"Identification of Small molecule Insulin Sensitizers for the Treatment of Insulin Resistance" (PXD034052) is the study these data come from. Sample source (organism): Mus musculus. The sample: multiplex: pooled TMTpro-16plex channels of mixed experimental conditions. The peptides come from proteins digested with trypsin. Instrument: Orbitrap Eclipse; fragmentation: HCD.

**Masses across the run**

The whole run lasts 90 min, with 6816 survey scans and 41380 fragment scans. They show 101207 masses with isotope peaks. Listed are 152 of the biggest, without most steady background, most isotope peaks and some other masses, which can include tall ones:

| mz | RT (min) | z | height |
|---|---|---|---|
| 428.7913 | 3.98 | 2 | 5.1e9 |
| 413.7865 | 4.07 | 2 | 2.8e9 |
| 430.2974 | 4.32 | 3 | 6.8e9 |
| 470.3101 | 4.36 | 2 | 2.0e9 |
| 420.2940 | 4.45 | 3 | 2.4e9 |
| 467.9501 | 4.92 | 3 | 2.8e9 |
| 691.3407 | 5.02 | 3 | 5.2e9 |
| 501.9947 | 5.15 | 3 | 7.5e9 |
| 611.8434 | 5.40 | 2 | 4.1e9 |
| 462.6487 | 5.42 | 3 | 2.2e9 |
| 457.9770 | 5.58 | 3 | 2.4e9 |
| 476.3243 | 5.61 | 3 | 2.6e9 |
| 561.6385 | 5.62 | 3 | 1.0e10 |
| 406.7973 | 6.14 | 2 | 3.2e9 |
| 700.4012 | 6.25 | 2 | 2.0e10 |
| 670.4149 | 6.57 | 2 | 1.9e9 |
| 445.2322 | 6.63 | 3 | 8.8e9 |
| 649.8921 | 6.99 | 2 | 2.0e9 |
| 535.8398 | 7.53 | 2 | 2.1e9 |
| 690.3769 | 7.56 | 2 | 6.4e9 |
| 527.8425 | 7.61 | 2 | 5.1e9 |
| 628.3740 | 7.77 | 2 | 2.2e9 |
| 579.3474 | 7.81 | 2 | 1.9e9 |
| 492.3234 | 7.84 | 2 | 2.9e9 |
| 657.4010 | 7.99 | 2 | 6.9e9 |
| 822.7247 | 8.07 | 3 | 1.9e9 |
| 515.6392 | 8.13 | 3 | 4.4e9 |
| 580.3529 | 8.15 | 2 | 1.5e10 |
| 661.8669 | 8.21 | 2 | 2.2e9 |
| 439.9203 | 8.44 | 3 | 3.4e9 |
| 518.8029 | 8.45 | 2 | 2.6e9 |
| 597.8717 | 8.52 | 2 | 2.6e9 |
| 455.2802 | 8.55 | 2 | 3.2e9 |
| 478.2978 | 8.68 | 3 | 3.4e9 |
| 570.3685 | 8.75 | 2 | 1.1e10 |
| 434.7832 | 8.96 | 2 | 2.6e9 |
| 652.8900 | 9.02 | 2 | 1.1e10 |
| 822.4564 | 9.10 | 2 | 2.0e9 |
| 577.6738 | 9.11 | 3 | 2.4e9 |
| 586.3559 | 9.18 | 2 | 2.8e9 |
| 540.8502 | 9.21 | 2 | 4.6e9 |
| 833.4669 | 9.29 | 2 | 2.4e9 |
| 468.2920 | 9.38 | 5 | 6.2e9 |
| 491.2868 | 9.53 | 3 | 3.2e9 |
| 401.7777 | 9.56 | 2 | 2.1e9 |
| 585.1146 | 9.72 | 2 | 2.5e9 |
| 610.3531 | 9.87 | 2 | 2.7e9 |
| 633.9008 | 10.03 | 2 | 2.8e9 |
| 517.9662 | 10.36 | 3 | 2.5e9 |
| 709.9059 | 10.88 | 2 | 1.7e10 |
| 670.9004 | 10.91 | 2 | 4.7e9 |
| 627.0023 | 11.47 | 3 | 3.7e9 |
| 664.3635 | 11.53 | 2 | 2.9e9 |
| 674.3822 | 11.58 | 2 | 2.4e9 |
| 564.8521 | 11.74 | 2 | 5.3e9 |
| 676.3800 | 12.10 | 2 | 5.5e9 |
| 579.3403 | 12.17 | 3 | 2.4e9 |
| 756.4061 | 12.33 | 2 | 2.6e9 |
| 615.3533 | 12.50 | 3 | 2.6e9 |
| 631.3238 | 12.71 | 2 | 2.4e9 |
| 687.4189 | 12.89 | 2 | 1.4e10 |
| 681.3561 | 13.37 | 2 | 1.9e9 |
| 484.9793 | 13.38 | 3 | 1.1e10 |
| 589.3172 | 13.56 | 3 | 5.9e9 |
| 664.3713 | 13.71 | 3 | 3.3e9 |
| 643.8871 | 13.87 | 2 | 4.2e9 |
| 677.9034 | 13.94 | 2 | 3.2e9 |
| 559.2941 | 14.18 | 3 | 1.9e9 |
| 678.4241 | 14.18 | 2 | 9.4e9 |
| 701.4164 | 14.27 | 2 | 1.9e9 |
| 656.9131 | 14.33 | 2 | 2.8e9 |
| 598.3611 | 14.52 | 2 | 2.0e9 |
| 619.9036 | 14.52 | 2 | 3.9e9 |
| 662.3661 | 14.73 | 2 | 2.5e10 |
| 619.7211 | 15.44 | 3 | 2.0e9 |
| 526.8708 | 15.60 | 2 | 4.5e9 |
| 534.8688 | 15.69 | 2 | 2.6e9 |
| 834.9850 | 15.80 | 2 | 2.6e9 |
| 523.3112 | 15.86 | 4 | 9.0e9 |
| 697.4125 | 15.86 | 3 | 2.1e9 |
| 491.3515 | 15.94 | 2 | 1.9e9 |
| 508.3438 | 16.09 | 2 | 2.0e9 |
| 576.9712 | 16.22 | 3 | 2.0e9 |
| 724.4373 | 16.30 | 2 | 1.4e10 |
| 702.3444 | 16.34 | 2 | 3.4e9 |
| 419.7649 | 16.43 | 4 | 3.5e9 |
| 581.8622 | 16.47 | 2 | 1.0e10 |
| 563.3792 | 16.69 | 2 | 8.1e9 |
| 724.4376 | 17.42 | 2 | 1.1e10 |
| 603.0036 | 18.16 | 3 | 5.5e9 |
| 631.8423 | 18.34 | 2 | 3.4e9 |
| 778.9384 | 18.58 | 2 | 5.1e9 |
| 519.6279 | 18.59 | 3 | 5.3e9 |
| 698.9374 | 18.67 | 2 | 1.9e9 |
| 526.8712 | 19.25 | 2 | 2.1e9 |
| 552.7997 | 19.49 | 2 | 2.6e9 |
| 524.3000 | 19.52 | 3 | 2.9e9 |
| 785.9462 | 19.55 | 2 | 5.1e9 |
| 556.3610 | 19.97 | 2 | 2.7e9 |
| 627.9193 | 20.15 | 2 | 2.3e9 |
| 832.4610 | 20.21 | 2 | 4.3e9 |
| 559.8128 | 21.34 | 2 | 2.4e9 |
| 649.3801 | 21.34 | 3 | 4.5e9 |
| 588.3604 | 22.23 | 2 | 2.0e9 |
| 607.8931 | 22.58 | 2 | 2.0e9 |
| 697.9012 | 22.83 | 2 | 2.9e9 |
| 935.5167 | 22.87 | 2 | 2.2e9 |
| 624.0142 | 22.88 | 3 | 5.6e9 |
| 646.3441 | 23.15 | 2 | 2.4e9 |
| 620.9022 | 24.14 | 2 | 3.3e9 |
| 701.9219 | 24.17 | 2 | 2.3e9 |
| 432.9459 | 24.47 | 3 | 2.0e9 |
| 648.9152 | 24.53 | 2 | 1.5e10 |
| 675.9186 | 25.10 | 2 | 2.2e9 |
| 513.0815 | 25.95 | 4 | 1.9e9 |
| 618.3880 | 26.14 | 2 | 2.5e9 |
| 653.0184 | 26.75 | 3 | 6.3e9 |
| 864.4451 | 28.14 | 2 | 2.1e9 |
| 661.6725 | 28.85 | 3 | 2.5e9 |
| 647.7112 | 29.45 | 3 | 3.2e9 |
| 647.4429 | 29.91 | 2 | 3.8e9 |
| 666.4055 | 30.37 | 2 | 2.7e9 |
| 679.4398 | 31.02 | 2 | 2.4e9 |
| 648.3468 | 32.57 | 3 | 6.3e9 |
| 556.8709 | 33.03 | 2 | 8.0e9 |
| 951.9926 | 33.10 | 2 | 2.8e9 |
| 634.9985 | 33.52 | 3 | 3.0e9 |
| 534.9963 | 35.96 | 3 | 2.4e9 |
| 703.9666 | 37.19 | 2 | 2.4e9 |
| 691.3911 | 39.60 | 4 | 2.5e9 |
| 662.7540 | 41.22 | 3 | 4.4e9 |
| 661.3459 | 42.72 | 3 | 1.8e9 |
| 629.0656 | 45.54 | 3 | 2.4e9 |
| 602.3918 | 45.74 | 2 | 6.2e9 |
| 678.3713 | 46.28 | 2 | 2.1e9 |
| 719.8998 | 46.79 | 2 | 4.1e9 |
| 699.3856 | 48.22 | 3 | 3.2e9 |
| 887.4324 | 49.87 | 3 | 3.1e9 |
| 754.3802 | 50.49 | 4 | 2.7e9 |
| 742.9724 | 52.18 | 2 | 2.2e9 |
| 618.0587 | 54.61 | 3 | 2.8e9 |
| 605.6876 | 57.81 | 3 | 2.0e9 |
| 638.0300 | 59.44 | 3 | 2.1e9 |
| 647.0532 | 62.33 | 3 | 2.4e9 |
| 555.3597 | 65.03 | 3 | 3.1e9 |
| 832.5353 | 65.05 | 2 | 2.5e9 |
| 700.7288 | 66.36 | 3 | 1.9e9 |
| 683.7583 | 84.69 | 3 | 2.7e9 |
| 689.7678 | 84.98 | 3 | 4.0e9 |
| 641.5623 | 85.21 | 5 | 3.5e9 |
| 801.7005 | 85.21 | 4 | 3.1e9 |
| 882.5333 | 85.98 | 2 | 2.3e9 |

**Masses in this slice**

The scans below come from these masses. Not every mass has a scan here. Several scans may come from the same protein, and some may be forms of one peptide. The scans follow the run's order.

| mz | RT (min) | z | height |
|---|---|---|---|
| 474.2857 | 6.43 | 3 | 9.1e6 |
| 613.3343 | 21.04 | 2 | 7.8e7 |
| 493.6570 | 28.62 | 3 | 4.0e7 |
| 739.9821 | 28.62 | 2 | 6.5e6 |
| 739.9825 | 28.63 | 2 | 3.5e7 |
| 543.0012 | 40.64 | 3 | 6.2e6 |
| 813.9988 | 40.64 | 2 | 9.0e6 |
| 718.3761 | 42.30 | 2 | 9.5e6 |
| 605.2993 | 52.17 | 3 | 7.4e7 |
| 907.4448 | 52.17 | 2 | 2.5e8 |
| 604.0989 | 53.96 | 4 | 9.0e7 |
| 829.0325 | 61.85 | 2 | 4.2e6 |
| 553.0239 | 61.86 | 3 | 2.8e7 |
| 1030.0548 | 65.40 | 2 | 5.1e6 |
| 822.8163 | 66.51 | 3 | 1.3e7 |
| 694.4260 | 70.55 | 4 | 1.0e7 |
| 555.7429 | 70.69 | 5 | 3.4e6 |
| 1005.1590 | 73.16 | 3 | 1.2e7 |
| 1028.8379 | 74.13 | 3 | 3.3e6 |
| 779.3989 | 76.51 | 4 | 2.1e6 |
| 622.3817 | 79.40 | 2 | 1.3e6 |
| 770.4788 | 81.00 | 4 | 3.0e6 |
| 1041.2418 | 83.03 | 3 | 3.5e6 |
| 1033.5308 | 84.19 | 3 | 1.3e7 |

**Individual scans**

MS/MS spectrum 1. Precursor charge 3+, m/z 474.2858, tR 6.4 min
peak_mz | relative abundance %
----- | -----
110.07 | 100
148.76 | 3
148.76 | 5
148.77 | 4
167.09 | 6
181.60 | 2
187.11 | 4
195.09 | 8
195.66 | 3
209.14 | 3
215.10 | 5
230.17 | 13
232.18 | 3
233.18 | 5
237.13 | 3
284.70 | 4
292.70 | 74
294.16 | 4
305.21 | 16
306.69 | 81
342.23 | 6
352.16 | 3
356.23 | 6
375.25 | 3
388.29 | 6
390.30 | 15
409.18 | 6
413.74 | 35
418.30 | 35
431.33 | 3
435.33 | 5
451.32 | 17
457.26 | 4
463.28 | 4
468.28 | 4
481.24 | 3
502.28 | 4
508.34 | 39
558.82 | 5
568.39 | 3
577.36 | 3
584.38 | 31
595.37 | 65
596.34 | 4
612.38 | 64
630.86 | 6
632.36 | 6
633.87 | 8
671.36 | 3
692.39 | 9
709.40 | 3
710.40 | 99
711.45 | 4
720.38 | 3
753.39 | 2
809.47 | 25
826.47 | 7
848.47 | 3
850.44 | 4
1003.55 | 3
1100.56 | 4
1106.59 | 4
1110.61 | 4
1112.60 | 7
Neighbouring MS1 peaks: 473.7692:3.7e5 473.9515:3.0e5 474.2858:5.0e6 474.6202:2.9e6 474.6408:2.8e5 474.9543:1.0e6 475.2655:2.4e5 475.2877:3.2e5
Peak assignments:
110.07 → H immonium
167.09 → internal GH-CO
187.11 → internal VD-CO
195.09 → internal GH
209.14 → internal HV-CO
215.10 → internal VD
237.13 → internal HV
294.16 → internal GHV
305.21 → whole tag
306.69 → b(3)²⁺
352.16 → internal HVD
356.23 → b(4)²⁺
390.30 → a(1)
409.18 → internal GHVD
413.74 → b(5)²⁺
418.30 → b(1)
451.32 → y(1)
457.26 → b(6)²⁺
468.28 → precursor-H2O³⁺
502.28 → y(7)²⁺
508.34 → y(2)
577.36 → y(3)-H2O
584.38 → a(3)
595.37 → y(3)
612.38 → b(3)
692.39 → y(4)-H2O
710.40 → y(4)
711.45 → b(4)
809.47 → y(5)
826.47 → b(5)
1003.55 → y(7)
Putative peptide: (+304.21)-IGHVDSGK(+304.21)
Confidence: firm, 99%

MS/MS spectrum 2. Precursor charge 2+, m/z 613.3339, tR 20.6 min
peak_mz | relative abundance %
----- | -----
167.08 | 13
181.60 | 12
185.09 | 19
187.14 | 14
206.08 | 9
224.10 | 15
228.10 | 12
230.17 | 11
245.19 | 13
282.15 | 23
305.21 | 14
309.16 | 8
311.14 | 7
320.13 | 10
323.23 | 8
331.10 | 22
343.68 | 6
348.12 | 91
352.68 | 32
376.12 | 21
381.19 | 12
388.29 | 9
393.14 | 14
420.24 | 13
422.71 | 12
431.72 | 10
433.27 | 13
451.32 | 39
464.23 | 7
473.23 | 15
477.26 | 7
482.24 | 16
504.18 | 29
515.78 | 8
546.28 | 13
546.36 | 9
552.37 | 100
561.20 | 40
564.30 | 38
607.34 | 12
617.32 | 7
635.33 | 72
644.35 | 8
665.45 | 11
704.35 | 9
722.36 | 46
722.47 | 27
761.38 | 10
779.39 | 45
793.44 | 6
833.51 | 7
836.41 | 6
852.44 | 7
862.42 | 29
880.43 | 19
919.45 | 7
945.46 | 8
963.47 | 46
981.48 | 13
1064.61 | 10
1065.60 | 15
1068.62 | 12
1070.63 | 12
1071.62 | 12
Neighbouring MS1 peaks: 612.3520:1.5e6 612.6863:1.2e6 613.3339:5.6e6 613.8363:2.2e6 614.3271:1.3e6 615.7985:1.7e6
Peak assignments:
245.19 → y(2)
305.21 → whole tag
420.24 → b(1)
477.26 → b(2)
546.28 → b(3)-H2O
564.30 → b(3)
607.34 → a(4)
617.32 → b(4)-H2O
635.33 → b(4)
704.35 → b(5)-H2O
722.36 → b(5)
761.38 → b(6)-H2O
779.39 → b(6)
852.44 → a(7)
862.42 → b(7)-H2O
880.43 → b(7)
963.47 → b(8)-H2O
981.48 → b(8)
Putative peptide: (+304.21)-DGSASGTTLL
Confidence: firm, 99%

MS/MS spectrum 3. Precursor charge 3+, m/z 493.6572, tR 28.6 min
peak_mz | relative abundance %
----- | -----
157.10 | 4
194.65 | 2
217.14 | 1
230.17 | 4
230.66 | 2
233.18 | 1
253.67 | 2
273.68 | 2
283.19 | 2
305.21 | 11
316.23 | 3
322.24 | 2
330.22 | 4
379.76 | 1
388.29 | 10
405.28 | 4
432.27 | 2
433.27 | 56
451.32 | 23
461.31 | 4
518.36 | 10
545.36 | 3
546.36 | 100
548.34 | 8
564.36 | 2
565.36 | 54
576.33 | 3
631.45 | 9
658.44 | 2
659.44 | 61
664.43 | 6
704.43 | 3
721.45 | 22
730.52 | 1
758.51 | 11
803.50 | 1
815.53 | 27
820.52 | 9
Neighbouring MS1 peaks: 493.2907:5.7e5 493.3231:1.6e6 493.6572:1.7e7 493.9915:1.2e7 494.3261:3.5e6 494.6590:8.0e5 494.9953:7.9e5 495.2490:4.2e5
Peak assignments:
157.10 → internal VG
283.19 → y(2)²⁺
305.21 → whole tag
405.28 → a(1)
433.27 → b(1)
451.32 → y(1)
518.36 → a(2)
546.36 → b(2)
548.34 → y(2)-NH3
565.36 → y(2)
631.45 → a(3)
659.44 → b(3)
664.43 → y(3)
704.43 → y(4)-NH3
721.45 → y(4)
730.52 → a(4)
758.51 → b(4)
803.50 → y(5)-NH3
815.53 → b(5)
820.52 → y(5)
Putative peptide: (+304.21)-QLIVGVNK(+304.21)
Confidence: good, 95%

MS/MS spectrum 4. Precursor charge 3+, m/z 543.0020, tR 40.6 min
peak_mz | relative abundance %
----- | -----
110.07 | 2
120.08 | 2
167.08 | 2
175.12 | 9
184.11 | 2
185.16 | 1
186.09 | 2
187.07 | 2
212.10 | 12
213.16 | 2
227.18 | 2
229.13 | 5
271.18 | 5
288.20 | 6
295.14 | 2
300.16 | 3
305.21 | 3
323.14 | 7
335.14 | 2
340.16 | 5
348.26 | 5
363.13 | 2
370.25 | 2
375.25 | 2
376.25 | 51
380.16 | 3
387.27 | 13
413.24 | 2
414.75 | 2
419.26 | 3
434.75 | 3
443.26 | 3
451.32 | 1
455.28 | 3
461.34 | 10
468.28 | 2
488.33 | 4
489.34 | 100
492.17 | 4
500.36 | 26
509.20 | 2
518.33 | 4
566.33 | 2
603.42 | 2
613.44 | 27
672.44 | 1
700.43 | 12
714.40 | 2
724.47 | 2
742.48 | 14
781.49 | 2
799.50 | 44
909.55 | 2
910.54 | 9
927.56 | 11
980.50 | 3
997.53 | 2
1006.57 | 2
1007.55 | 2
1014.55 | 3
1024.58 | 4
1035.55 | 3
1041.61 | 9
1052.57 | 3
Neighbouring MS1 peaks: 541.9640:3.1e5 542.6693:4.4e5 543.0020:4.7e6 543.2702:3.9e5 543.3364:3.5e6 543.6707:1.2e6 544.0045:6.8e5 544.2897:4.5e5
Peak assignments:
175.12 → y(1)
184.11 → internal PN-CO
185.16 → internal LV-CO
186.09 → internal QG
187.07 → internal GE
212.10 → internal PN
213.16 → internal LV
227.18 → internal IL
271.18 → y(2)-NH3
288.20 → y(2)
300.16 → internal GEI
305.21 → whole tag
340.16 → internal PNQ
348.26 → a(1)
370.25 → y(3)-NH3
376.25 → b(1)
387.27 → y(3)
413.24 → internal GEIL
455.28 → y(8)-H2O²⁺
461.34 → a(2)
489.34 → b(2)
500.36 → y(4)
613.44 → y(5)
672.44 → a(4)
700.43 → b(4)
724.47 → y(6)-H2O
742.48 → y(6)
781.49 → y(7)-H2O
799.50 → y(7)
909.55 → y(8)-H2O
910.54 → y(8)-NH3
927.56 → y(8)
997.53 → b(7)-NH3
1014.55 → b(7)
1024.58 → y(9)-NH3
1041.61 → y(9)
Putative peptide: (+304.21)-AIPNQGEILVIR
Confidence: firm, 99%

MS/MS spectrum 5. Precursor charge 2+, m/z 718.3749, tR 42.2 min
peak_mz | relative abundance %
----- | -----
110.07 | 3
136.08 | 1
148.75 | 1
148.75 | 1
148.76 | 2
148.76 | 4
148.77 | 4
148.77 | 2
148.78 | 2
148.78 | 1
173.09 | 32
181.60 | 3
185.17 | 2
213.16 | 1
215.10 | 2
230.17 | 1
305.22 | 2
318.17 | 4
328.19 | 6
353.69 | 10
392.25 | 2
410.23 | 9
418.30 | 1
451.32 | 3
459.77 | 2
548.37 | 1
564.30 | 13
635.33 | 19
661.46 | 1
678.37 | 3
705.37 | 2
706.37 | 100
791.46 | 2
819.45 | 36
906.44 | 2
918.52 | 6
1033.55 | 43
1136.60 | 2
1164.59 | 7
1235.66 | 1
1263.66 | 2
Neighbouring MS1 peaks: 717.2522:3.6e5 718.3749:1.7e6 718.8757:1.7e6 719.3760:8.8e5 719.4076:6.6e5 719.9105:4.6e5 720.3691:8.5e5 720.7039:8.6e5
Peak assignments:
173.09 → y(2)
185.17 → internal IV-CO
213.16 → internal IV
215.10 → internal VD
305.22 → whole tag
328.19 → internal IVD
392.25 → b(1)
564.30 → b(3)
635.33 → b(4)
678.37 → a(5)
706.37 → b(5)
791.46 → a(6)
819.45 → b(6)
918.52 → b(7)
1033.55 → b(8)
1136.60 → a(9)
1164.59 → b(9)
1235.66 → a(10)
1263.66 → b(10)
Putative peptide: (+304.21)-SGDAAIVDMVPG
Confidence: firm, 99%

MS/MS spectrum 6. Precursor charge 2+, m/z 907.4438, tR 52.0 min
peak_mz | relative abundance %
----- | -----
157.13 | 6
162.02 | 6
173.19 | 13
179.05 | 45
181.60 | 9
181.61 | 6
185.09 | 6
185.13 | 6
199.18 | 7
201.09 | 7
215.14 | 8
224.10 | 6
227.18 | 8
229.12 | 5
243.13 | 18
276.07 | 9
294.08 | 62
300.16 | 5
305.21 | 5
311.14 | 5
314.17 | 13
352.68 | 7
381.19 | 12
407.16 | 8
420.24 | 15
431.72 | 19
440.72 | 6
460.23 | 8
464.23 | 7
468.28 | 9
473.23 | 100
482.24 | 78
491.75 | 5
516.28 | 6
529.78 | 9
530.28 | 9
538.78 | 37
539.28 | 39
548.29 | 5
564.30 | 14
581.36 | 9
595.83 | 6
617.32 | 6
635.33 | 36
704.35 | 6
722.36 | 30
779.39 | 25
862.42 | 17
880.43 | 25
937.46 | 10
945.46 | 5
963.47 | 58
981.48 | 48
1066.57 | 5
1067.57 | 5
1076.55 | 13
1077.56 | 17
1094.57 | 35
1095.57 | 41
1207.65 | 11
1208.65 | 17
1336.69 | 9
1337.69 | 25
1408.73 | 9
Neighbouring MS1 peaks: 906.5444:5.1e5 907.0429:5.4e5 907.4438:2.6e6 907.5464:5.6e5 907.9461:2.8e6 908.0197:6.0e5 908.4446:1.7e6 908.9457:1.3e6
Compared with scan 2, the neutral mass is about 588.22 Da heavier. Shared peaks include scan 2's b(1), b(3), b(4), b(5), b(6), b(7) and b(8).
Peak assignments:
157.13 → internal AL-CO
179.05 → y(1)
185.13 → internal AL
199.18 → internal LL-CO
201.09 → internal EA
215.14 → internal TL
227.18 → internal LL
229.12 → internal LD
243.13 → internal LE
276.07 → y(2)-H2O
294.08 → y(2)
300.16 → internal ALD
305.21 → whole tag
314.17 → internal LEA
407.16 → y(3)
420.24 → b(1)
564.30 → b(3)
617.32 → b(4)-H2O
635.33 → b(4)
704.35 → b(5)-H2O
722.36 → b(5)
779.39 → b(6)
862.42 → b(7)-H2O
880.43 → b(7)
963.47 → b(8)-H2O
981.48 → b(8)
1066.57 → a(9)
1067.57 → a(9) iso1
1076.55 → b(9)-H2O
1077.56 → b(9)-H2O iso1
1094.57 → b(9)
1095.57 → b(9) iso1
1207.65 → b(10)
1336.69 → b(11)
Putative peptide: (+304.21)-DGSASGTTLLEALDC(+57.02)
Confidence: firm, 99%

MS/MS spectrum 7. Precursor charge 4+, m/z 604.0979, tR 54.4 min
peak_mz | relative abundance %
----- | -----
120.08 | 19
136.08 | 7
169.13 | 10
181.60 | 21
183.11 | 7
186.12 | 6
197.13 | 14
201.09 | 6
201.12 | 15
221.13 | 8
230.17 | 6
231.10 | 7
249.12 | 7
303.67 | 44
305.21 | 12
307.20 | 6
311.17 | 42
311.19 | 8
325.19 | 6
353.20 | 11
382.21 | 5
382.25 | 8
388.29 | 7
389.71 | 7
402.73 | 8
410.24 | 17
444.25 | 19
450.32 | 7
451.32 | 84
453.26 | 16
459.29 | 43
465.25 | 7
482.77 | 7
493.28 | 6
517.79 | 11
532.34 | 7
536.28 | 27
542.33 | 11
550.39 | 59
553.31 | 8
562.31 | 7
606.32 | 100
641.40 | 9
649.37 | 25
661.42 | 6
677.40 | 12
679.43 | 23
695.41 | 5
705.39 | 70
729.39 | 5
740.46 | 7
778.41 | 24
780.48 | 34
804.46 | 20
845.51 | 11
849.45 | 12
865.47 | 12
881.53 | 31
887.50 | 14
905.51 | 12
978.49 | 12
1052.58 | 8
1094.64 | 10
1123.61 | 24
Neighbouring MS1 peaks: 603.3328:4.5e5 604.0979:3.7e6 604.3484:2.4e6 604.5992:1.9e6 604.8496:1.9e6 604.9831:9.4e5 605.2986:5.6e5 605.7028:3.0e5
Peak assignments:
120.08 → F immonium
169.13 → internal PV-CO
183.11 → internal VT-H2O
197.13 → internal PV
201.12 → internal VT
221.13 → internal TF-CO
231.10 → internal TE
249.12 → internal TF
305.21 → whole tag
311.17 → internal PVN
382.21 → internal APVN
410.24 → internal PVNV
451.32 → y(1)
459.29 → b(2)
542.33 → b(3)-CH4SO
550.39 → y(2)
606.32 → b(3)
641.40 → b(4)-CH4SO
661.42 → y(3)-H2O
677.40 → a(4)
679.43 → y(3)
705.39 → b(4)
740.46 → b(5)-CH4SO
780.48 → y(4)
804.46 → b(5)
881.53 → y(5)
887.50 → b(6)-H2O
905.51 → b(6)
1052.58 → b(7)
1094.64 → y(7)
1123.61 → b(8)
Putative peptide: (+304.21)-PGM(+15.99)VVTFAPVNVTTEVK(+304.21)
Confidence: fair, 80%
Lower-ranked matches: (+304.21)-P(+15.99)GMVVTFAPVNVTTEVK(+304.21) (speculative, 20%)

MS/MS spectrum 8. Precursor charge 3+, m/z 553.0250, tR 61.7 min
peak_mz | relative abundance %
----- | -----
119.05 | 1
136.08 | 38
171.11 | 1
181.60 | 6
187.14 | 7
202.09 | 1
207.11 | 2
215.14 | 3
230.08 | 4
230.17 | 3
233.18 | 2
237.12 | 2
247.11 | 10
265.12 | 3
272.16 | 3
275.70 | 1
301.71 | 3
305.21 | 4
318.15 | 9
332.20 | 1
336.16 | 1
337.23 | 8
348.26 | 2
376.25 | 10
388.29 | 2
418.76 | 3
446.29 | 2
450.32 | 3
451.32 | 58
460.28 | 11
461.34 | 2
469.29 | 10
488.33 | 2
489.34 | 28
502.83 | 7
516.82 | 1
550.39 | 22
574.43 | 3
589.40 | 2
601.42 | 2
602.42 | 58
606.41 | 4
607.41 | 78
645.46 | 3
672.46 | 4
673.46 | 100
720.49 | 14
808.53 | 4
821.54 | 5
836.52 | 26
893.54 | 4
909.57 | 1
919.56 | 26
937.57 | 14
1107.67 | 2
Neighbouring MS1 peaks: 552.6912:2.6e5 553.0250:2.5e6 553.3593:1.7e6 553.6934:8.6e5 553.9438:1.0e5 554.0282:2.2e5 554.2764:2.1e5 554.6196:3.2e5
Peak assignments:
136.08 → Y immonium
171.11 → internal LG
187.14 → internal TL-CO
215.14 → internal TL
237.12 → internal YT-CO
247.11 → internal YT-H2O
265.12 → internal YT
272.16 → internal TLG
275.70 → y(2)²⁺
305.21 → whole tag
318.15 → internal AYT-H2O
336.16 → internal AYT
348.26 → a(1)
376.25 → b(1)
451.32 → y(1)
461.34 → a(2)
489.34 → b(2)
550.39 → y(2)
574.43 → a(3)
589.40 → y(3)-H2O
602.42 → b(3)
607.41 → y(3)
645.46 → a(4)
673.46 → b(4)
720.49 → y(4)
808.53 → a(5)
821.54 → y(5)
836.52 → b(5)
909.57 → a(6)
919.56 → b(6)-H2O
937.57 → b(6)
1107.67 → b(8)
Putative peptide: (+304.21)-ALLAYTLGVK(+304.21)
Confidence: firm, 99%

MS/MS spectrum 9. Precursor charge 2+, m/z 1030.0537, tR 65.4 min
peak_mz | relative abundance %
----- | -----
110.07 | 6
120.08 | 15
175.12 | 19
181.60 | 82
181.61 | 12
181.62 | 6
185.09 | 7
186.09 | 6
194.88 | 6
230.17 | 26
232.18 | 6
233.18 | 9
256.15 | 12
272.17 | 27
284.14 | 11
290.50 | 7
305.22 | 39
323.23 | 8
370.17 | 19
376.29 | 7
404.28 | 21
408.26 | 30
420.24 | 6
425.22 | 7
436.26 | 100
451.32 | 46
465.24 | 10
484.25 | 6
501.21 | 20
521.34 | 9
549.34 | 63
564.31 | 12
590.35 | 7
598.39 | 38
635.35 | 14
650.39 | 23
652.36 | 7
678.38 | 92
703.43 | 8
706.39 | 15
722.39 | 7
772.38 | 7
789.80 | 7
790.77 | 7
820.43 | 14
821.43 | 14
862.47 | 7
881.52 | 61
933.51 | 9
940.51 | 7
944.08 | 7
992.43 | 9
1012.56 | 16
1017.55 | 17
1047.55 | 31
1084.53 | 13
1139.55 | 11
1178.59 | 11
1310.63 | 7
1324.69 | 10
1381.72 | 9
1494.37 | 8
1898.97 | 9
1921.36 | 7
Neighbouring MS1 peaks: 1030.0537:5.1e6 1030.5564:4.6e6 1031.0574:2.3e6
Peak assignments:
120.08 → F immonium
185.09 → internal PS
186.09 → internal AN
256.15 → internal PW-CO
284.14 → internal PW
305.22 → whole tag
370.17 → internal PSAN
408.26 → a(1)
436.26 → b(1)
451.32 → y(1)
501.21 → internal PSANM
521.34 → a(2)
549.34 → b(2)
598.39 → y(2)
650.39 → a(3)
678.38 → b(3)
862.47 → b(5)
881.52 → y(4)
933.51 → b(6)
1012.56 → y(5)
1047.55 → b(7)
1178.59 → b(8)
1381.72 → y(9)
Putative peptide: (+304.21)-MLEPSANMPWFK(+304.21)
Confidence: firm, 99%

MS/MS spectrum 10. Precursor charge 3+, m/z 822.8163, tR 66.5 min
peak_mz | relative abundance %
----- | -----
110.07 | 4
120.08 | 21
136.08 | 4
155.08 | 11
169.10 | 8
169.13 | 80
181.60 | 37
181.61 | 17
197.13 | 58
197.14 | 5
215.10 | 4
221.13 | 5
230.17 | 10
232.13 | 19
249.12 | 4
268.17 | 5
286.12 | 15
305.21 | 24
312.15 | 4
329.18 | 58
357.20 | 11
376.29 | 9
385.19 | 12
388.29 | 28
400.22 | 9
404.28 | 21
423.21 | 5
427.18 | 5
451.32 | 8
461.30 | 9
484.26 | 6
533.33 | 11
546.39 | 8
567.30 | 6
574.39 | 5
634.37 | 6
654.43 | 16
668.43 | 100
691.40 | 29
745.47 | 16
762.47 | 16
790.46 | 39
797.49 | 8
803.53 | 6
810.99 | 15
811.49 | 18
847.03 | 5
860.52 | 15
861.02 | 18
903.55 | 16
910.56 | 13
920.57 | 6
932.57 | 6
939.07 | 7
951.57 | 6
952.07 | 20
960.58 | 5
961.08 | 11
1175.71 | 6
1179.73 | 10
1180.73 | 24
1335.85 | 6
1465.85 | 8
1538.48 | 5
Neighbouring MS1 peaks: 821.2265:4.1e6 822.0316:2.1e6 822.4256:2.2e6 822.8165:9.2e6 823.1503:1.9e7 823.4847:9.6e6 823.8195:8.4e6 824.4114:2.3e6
Peak assignments:
120.08 → F immonium
155.08 → internal PG
169.10 → internal AP
169.13 → internal PV-CO
197.13 → internal PV
215.10 → y(2)-NH3
221.13 → internal TF-CO
232.13 → y(2)
249.12 → internal TF
268.17 → internal APV
286.12 → internal PGM
305.21 → whole tag
312.15 → y(3)-NH3
329.18 → y(3)
376.29 → a(1)
385.19 → internal PGMV
400.22 → y(4)
404.28 → b(1)
484.26 → internal PGMVV
533.33 → b(2)
546.39 → internal LK(+304.21)
634.37 → b(3)
668.43 → b(7)²⁺
691.40 → b(4)
745.47 → b(9)²⁺
762.47 → a(5)
790.46 → b(5)
810.99 → b(10)²⁺
811.49 → b(10)²⁺ iso1
860.52 → b(11)²⁺
861.02 → b(11)²⁺ iso1
903.55 → b(6)
951.57 → b(13)-H2O²⁺
960.58 → b(13)²⁺
1335.85 → b(7)
Putative peptide: (+304.21)-VETGVLK(+304.21)PGMVVTFAPVN
Confidence: firm, 99%

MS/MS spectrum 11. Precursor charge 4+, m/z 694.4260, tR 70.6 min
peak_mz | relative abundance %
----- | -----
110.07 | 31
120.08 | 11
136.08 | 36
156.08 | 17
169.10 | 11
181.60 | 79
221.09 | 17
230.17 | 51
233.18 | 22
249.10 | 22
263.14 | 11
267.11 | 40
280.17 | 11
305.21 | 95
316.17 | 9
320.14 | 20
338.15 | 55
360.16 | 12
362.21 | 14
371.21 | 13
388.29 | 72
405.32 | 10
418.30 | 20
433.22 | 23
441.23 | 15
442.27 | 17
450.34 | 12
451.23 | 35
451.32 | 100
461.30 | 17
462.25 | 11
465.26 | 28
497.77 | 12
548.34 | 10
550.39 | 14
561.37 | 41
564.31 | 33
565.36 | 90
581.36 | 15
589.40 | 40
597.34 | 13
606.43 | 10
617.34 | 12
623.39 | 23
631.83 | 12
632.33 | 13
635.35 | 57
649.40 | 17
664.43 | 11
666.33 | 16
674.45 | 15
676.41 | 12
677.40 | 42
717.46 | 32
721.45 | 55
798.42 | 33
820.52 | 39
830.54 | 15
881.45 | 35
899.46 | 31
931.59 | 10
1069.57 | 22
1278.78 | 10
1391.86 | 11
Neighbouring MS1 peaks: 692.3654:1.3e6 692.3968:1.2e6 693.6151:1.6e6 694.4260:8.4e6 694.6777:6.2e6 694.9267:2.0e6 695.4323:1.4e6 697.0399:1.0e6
Compared with scan 3, the neutral mass is about 1295.73 Da heavier. The peaks in common include scan 3's y(1), y(2), y(3), y(4) and y(5).
Peak assignments:
110.07 → H immonium
136.08 → Y immonium
249.10 → b(2)-H2O
267.11 → b(2)
305.21 → whole tag
320.14 → b(3)-H2O
338.15 → b(3)
433.22 → b(4)-H2O
441.23 → b(8)-H2O²⁺
451.23 → b(4)
451.32 → y(1)
497.77 → b(9)-H2O²⁺
548.34 → y(2)-NH3
561.37 → internal K(+304.21)Q
564.31 → b(5)
565.36 → y(2)
589.40 → internal GVK(+304.21)
617.34 → b(6)-H2O
635.35 → b(6)
664.43 → y(3)
674.45 → internal K(+304.21)QL
717.46 → internal GVK(+304.21)Q
721.45 → y(4)
798.42 → b(7)
820.52 → y(5)
881.45 → b(8)-H2O
899.46 → b(8)
1069.57 → b(10)
Putative peptide: EHALLAYTLGVK(+304.21)QLIVGVNK(+304.21)
Confidence: firm, 99%

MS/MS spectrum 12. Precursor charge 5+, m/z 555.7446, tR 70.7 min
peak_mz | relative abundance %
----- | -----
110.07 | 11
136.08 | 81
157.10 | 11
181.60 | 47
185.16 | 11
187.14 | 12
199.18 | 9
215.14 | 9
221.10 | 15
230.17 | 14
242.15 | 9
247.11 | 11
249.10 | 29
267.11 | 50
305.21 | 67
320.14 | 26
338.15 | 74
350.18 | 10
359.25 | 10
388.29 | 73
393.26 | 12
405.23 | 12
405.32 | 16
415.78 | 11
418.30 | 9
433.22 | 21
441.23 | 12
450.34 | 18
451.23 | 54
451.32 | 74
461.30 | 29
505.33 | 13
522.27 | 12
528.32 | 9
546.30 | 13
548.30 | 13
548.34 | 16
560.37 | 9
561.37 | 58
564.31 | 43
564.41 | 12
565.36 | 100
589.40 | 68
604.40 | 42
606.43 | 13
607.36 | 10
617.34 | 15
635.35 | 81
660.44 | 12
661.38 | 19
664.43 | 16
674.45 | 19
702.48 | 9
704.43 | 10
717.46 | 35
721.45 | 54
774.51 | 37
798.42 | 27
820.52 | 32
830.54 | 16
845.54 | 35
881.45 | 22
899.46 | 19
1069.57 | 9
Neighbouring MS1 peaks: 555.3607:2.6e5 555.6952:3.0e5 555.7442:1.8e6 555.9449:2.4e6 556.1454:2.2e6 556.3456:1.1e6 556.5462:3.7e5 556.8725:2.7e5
The same neutral mass as scan 11, at another charge and at about the same time. Shared peaks include that scan's b(7), b(8), b(10), y(1), y(2), y(3), y(4) and y(5).
Peak assignments:
110.07 → H immonium
136.08 → Y immonium
157.10 → internal GV
187.14 → internal TL-CO
215.14 → internal TL
242.15 → internal QL
249.10 → b(2)-H2O
267.11 → b(2)
305.21 → whole tag
320.14 → b(3)-H2O
338.15 → b(3)
433.22 → b(4)-H2O
441.23 → b(8)-H2O²⁺
451.23 → b(4)
451.32 → y(1)
546.30 → b(5)-H2O
548.34 → y(2)-NH3
561.37 → internal K(+304.21)Q
564.31 → b(5)
565.36 → y(2)
589.40 → internal GVK(+304.21)
607.36 → a(6)
617.34 → b(6)-H2O
635.35 → b(6)
660.44 → internal VK(+304.21)Q
664.43 → y(3)
674.45 → internal K(+304.21)QL
702.48 → internal LGVK(+304.21)
704.43 → b(17)³⁺
717.46 → internal GVK(+304.21)Q
721.45 → y(4)
798.42 → b(7)
820.52 → y(5)
881.45 → b(8)-H2O
899.46 → b(8)
1069.57 → b(10)
Putative peptide: EHALLAYTLGVK(+304.21)QLIVGVNK(+304.21)
Confidence: firm, 99%

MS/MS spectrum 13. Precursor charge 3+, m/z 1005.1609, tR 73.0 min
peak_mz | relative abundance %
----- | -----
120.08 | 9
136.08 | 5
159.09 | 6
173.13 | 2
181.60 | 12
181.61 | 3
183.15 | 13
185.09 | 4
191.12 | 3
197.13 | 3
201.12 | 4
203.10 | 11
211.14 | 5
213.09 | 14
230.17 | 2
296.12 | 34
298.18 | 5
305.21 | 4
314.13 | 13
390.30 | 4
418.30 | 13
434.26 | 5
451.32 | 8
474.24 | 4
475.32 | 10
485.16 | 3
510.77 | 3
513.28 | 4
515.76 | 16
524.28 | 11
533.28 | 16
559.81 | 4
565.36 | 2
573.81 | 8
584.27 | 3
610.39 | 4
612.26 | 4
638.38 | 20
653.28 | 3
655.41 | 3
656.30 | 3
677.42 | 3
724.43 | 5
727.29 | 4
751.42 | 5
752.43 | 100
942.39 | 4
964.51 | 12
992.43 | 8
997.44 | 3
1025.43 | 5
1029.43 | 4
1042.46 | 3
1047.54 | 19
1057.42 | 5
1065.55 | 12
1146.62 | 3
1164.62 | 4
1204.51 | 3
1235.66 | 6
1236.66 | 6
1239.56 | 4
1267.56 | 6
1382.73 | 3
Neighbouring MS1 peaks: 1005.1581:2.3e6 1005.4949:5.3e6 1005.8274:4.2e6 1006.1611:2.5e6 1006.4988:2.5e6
Peak assignments:
120.08 → F immonium
136.08 → Y immonium
159.09 → W immonium
173.13 → internal TV-CO
183.15 → internal PI-CO
185.09 → y(2)-H2O
197.13 → internal VP
201.12 → internal TV
203.10 → y(2)
211.14 → internal PI
213.09 → internal PD
298.18 → internal PIS
305.21 → whole tag
314.13 → y(3)-H2O
390.30 → a(1)
418.30 → b(1)
475.32 → b(2)
610.39 → a(3)
638.38 → b(3)
724.43 → a(4)
752.43 → b(4)
964.51 → b(6)
1047.54 → b(7)-H2O
1065.55 → b(7)
1146.62 → b(8)-H2O
1164.62 → b(8)
1235.66 → b(9)
1236.66 → b(9) iso1
1382.73 → b(10)
Putative peptide: (+304.21)-IGYNPDTVAFVPISGWNGDNM(+15.99)LEPS
Confidence: good, 85%
Lower-ranked matches: (+304.21)-IGYNPDTVAFVP(+15.99)ISGWNGDNMLEPS (speculative, 5%)

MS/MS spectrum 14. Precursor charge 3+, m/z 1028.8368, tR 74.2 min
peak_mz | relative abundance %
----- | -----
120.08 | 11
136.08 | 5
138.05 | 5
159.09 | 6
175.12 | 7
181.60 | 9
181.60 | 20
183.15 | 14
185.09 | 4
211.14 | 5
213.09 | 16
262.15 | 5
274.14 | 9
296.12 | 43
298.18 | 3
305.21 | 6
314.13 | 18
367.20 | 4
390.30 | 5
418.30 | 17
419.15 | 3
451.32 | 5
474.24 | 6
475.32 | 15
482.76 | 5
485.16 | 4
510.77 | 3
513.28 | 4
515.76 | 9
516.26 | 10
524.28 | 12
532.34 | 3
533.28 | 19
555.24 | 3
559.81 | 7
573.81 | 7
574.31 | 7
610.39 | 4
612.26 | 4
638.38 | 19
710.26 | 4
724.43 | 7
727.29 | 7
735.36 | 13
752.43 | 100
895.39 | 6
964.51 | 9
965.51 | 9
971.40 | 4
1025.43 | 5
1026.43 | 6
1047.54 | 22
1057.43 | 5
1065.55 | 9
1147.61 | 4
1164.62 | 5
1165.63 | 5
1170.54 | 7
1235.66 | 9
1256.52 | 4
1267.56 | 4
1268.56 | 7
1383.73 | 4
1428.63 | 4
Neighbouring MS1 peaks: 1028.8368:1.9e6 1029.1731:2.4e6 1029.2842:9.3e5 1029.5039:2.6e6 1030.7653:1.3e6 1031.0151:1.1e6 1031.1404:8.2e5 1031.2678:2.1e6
Relative to scan 13, this peptide measures about 71.03 Da heavier. The peaks in common include scan 13's b(1), b(2), b(3), b(4), b(6), b(7), b(8) and b(9).
Peak assignments:
120.08 → F immonium
136.08 → Y immonium
159.09 → W immonium
183.15 → internal PI-CO
185.09 → internal PS
211.14 → internal PI
213.09 → internal PD
274.14 → y(3)
296.12 → internal PDT-H2O
298.18 → internal PIS
305.21 → whole tag
314.13 → internal PDT
390.30 → a(1)
418.30 → b(1)
475.32 → b(2)
516.26 → y(5)
610.39 → a(3)
638.38 → b(3)
724.43 → a(4)
752.43 → b(4)
964.51 → b(6)
965.51 → b(6) iso1
1047.54 → b(7)-H2O
1065.55 → b(7)
1164.62 → b(8)
1165.63 → b(8) iso1
1235.66 → b(9)
Putative peptide: (+304.21)-IGYNPDTVAFVPISGWNGDNM(+15.99)LEPSA
Confidence: good, 85%
Lower-ranked matches: (+304.21)-IGYNPDTVAFVP(+15.99)ISGWNGDNMLEPSA (speculative, 5%)

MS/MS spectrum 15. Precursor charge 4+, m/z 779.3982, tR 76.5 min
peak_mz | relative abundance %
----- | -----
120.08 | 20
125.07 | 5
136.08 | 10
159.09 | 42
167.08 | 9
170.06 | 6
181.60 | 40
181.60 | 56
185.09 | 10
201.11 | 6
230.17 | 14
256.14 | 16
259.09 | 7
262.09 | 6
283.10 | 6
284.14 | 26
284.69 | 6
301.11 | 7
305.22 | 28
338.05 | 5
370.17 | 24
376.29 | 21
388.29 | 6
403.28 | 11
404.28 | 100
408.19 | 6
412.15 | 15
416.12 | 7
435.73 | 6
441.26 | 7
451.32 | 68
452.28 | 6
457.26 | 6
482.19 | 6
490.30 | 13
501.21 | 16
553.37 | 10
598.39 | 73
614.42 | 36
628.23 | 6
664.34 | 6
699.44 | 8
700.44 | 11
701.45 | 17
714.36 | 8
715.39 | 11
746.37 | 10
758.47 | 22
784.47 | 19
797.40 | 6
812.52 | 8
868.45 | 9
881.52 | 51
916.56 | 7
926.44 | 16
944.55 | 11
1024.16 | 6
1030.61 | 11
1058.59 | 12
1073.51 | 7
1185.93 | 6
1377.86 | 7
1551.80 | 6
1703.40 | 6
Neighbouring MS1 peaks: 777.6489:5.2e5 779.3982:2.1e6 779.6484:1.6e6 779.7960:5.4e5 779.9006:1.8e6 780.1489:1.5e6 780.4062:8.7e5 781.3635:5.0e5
Compared with scan 9, the neutral mass is about 1055.47 Da heavier. Shared peaks include scan 9's y(1), y(2) and y(4).
Peak assignments:
120.08 → F immonium
159.09 → W immonium
167.08 → internal PS-H2O
185.09 → internal PS
256.14 → internal PW-CO
262.09 → internal NM(+15.99)
284.14 → internal PW
305.22 → whole tag
370.17 → internal PSAN
376.29 → a(1)
404.28 → b(1)
441.26 → y(4)²⁺
451.32 → y(1)
501.21 → internal PSANM
598.39 → y(2)
614.42 → b(3)
701.45 → b(4)
758.47 → b(5)
784.47 → y(3)
881.52 → y(4)
916.56 → a(6)
944.55 → b(6)
1058.59 → b(7)
Putative peptide: (+304.21)-VPISGWNGDNM(+15.99)LEPSANMPWFK(+304.21)
Confidence: fair, 80%
Lower-ranked matches: (+304.21)-VPISGWNGDNMLEPSANM(+15.99)PWFK(+304.21) (speculative, 10%)

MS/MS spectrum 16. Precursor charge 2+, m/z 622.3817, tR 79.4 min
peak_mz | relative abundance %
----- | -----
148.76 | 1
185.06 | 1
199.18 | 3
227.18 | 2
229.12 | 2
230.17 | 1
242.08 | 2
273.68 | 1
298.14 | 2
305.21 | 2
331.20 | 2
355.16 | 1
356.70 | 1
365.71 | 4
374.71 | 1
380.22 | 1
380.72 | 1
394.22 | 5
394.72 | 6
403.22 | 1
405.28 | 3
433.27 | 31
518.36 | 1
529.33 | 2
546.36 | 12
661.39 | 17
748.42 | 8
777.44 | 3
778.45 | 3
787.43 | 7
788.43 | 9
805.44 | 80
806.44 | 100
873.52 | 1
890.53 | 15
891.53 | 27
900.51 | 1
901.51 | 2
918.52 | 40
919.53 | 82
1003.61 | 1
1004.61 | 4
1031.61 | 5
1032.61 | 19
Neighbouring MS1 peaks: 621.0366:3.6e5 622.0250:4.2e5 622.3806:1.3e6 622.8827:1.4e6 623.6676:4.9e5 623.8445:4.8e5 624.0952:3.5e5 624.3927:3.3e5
Peak assignments: nothing assigned
Putative peptide: none found

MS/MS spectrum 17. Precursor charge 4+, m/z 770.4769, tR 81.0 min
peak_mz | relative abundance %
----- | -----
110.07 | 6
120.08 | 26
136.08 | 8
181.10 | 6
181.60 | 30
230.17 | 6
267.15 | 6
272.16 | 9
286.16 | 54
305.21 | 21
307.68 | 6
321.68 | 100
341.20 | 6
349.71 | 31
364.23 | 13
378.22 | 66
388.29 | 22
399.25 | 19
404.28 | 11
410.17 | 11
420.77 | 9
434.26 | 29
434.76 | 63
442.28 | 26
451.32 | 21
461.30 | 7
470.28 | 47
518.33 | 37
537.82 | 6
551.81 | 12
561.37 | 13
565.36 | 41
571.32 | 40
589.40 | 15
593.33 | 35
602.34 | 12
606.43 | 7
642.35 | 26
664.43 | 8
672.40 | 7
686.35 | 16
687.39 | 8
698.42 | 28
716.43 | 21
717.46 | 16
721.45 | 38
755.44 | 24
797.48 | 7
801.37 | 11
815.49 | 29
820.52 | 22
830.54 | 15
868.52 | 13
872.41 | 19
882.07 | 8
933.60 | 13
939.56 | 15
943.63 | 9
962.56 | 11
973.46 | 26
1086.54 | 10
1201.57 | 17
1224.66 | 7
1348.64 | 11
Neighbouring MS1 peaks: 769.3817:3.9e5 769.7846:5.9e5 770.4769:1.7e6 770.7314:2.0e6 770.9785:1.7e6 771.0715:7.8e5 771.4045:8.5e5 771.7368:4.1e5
Relative to scan 12, the neutral mass is about 304.19 Da heavier. The peaks in common include that scan's y(1), y(2), y(3), y(4) and y(5). Shifted by that mass: scan 12's b(3) to 642.35, b(4) to 755.44, b(5) to 868.52, b(6) to 939.56.
Peak assignments:
110.07 → H immonium
136.08 → Y immonium
286.16 → b(2)²⁺
305.21 → whole tag
321.68 → b(3)²⁺
378.22 → b(4)²⁺
434.26 → b(1)
434.76 → b(5)²⁺
451.32 → y(1)
470.28 → b(6)²⁺
551.81 → b(7)²⁺
561.37 → internal K(+304.21)Q
565.36 → y(2)
571.32 → b(2)
589.40 → internal GVK(+304.21)
593.33 → b(8)-H2O²⁺
602.34 → b(8)²⁺
642.35 → b(3)
664.43 → y(3)
687.39 → b(10)²⁺
717.46 → internal GVK(+304.21)Q
721.45 → y(4)
755.44 → b(4)
820.52 → y(5)
868.52 → b(5)
882.07 → y(11)²⁺
933.60 → y(6)
939.56 → b(6)
Putative peptide: (+304.21)-EHALLAYTLGVK(+304.21)QLIVGVNK(+304.21)
Confidence: firm, 99%

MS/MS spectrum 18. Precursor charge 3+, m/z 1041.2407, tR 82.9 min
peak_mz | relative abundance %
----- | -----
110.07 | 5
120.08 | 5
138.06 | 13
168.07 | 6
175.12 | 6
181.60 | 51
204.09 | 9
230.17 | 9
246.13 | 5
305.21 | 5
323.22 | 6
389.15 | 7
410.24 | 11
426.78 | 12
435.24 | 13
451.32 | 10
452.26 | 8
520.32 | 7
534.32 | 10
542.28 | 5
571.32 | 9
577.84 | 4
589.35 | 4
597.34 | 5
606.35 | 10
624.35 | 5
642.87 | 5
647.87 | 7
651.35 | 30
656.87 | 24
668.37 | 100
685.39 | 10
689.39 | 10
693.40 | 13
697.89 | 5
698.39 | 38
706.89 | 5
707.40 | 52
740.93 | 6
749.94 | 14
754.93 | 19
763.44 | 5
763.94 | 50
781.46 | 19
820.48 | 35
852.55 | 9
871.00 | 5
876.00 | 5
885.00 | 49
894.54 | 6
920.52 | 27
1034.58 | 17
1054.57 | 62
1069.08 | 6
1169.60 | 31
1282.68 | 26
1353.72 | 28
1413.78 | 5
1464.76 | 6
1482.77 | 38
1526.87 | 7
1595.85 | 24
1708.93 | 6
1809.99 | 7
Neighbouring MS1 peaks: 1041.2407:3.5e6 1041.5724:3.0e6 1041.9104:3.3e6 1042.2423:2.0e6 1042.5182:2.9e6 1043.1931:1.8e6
Peak assignments:
305.21 → whole tag
389.15 → internal LDC(+57.02)
426.78 → b(2)²⁺
452.26 → internal PPTR
534.32 → b(5)²⁺
571.32 → y(5)
577.84 → b(6)²⁺
597.34 → b(7)-H2O²⁺
606.35 → b(7)²⁺
647.87 → b(8)-H2O²⁺
651.35 → y(6)-NH3
656.87 → b(8)²⁺
668.37 → y(6)
698.39 → b(9)-H2O²⁺
707.40 → b(9)²⁺
754.93 → b(10)-H2O²⁺
763.94 → b(10)²⁺
781.46 → y(7)
820.48 → b(11)²⁺
852.55 → b(2)
876.00 → b(12)-H2O²⁺
885.00 → b(12)²⁺
894.54 → y(8)
920.52 → b(13)²⁺
1034.58 → b(15)²⁺
1054.57 → y(9)
1169.60 → y(10)
1282.68 → y(11)
1353.72 → y(12)
1413.78 → b(9)
1464.76 → y(13)-H2O
1482.77 → y(13)
1526.87 → b(10)
1595.85 → y(14)
1708.93 → y(15)
1809.99 → y(16)
Putative peptide: (+304.21)-K(+304.21)DGSASGTTLLEALDC(+57.02)ILPPTRPT
Confidence: firm, 99%

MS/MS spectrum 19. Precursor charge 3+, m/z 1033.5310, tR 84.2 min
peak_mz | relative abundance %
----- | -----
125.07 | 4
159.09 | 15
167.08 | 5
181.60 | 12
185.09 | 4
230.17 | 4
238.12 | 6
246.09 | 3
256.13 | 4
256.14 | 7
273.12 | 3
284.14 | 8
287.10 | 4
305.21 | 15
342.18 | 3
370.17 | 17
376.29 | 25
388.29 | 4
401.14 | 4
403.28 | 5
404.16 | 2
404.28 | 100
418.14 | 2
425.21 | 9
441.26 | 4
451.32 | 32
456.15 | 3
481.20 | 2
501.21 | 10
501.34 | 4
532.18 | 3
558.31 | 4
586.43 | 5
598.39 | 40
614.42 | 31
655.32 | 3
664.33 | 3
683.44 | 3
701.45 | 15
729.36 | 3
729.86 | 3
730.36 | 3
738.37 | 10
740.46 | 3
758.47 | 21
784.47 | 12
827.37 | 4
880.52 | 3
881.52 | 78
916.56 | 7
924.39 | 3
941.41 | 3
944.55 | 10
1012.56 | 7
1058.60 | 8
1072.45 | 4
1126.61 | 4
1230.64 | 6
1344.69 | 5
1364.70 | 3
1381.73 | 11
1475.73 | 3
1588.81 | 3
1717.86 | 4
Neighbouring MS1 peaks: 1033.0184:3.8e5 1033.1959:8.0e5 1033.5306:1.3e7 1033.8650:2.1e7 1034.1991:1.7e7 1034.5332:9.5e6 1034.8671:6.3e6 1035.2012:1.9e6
Compared with scan 9, this peptide measures about 1039.48 Da heavier. Shared peaks include that scan's y(1), y(2), y(4), y(5) and y(9). Shifted by that mass: that scan's b(1) to 1475.73 (b(11) here), b(2) to 1588.81 (b(12) here), b(3) to 1717.86 (b(13) here).
Peak assignments:
159.09 → W immonium
167.08 → internal PS-H2O
185.09 → internal PS
238.12 → internal PSA-H2O
246.09 → internal NM
256.13 → internal PSA
256.14 → internal PW-CO
273.12 → internal SAN
284.14 → internal PW
287.10 → internal NGD
305.21 → whole tag
370.17 → internal PSAN
376.29 → a(1)
401.14 → internal NGDN
404.16 → internal SANM
404.28 → b(1)
418.14 → internal GDNM
441.26 → y(4)²⁺
451.32 → y(1)
501.21 → internal PSANM
501.34 → b(2)
586.43 → a(3)
598.39 → y(2)
614.42 → b(3)
655.32 → internal PISGWN
683.44 → b(4)-H2O
701.45 → b(4)
740.46 → b(5)-H2O
758.47 → b(5)
784.47 → y(3)
881.52 → y(4)
916.56 → a(6)
944.55 → b(6)
1012.56 → y(5)
1058.60 → b(7)
1126.61 → y(6)
1230.64 → b(9)
1344.69 → b(10)
1364.70 → y(9)-NH3
1381.73 → y(9)
1475.73 → b(11)
1588.81 → b(12)
1717.86 → b(13)
Putative peptide: (+304.21)-VPISGWNGDNMLEPSANMPWFK(+304.21)
Confidence: firm, 99%

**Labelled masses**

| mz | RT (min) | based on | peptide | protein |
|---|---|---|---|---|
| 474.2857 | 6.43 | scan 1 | (+304.21)-IGHVDSGK(+304.21) | Eef1a1 (or a close relative) |
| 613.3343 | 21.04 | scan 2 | (+304.21)-DGSASGTTLL | Eef1a1 |
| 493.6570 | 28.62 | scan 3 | (+304.21)-QLIVGVNK(+304.21) | Eef1a1 (or a close relative) |
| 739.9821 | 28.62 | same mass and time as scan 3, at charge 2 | (+304.21)-QLIVGVNK(+304.21) | Eef1a1 (or a close relative) |
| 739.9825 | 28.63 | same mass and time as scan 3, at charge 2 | (+304.21)-QLIVGVNK(+304.21) | Eef1a1 (or a close relative) |
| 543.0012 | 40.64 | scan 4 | (+304.21)-AIPNQGEILVIR | Dnm2 |
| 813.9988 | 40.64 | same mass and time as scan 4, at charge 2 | (+304.21)-AIPNQGEILVIR | Dnm2 |
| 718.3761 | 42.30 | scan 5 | (+304.21)-SGDAAIVDMVPG | Eef1a1 |
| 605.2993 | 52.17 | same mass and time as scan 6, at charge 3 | (+304.21)-DGSASGTTLLEALDC(+57.02) | Eef1a1 |
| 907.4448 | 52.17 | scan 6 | (+304.21)-DGSASGTTLLEALDC(+57.02) | Eef1a1 |
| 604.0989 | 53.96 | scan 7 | (+304.21)-PGM(+15.99)VVTFAPVNVTTEVK(+304.21) (site uncertain) | Eef1a1 |
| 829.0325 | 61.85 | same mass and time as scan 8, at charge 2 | (+304.21)-ALLAYTLGVK(+304.21) | Eef1a1 (or a close relative) |
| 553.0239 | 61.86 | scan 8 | (+304.21)-ALLAYTLGVK(+304.21) | Eef1a1 (or a close relative) |
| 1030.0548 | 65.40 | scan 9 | (+304.21)-MLEPSANMPWFK(+304.21) | Eef1a1 |
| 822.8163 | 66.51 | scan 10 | (+304.21)-VETGVLK(+304.21)PGMVVTFAPVN | Eef1a1 |
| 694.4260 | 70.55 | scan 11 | EHALLAYTLGVK(+304.21)QLIVGVNK(+304.21) | Eef1a1 (or a close relative) |
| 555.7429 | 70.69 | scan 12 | EHALLAYTLGVK(+304.21)QLIVGVNK(+304.21) | Eef1a1 (or a close relative) |
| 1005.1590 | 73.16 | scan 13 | (+304.21)-IGYNPDTVAFVPISGWNGDNM(+15.99)LEPS (site uncertain) | Eef1a1 |
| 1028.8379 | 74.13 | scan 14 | (+304.21)-IGYNPDTVAFVPISGWNGDNM(+15.99)LEPSA (site uncertain) | Eef1a1 |
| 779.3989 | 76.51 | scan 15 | (+304.21)-VPISGWNGDNM(+15.99)LEPSANMPWFK(+304.21) (site uncertain) | Eef1a1 |
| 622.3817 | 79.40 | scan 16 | unknown | - |
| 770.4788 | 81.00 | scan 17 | (+304.21)-EHALLAYTLGVK(+304.21)QLIVGVNK(+304.21) | Eef1a1 (or a close relative) |
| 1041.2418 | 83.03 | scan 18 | (+304.21)-K(+304.21)DGSASGTTLLEALDC(+57.02)ILPPTRPT | Eef1a1 |
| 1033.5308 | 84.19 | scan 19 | (+304.21)-VPISGWNGDNMLEPSANMPWFK(+304.21) | Eef1a1 |

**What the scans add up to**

- Scans 1, 2, 3, 5, 6, 7, 8, 9, 10, 11, 12, 13, 14, 15, 17, 18 and 19: 14 peptides of Elongation factor 1-alpha 1 (Eef1a1, P10126). These scans cover residues 13-20, 135-154, 181-212, 219-242, 267-290 and 396-407 of its 462 residues. 4 of the peptides could also come from a close relative.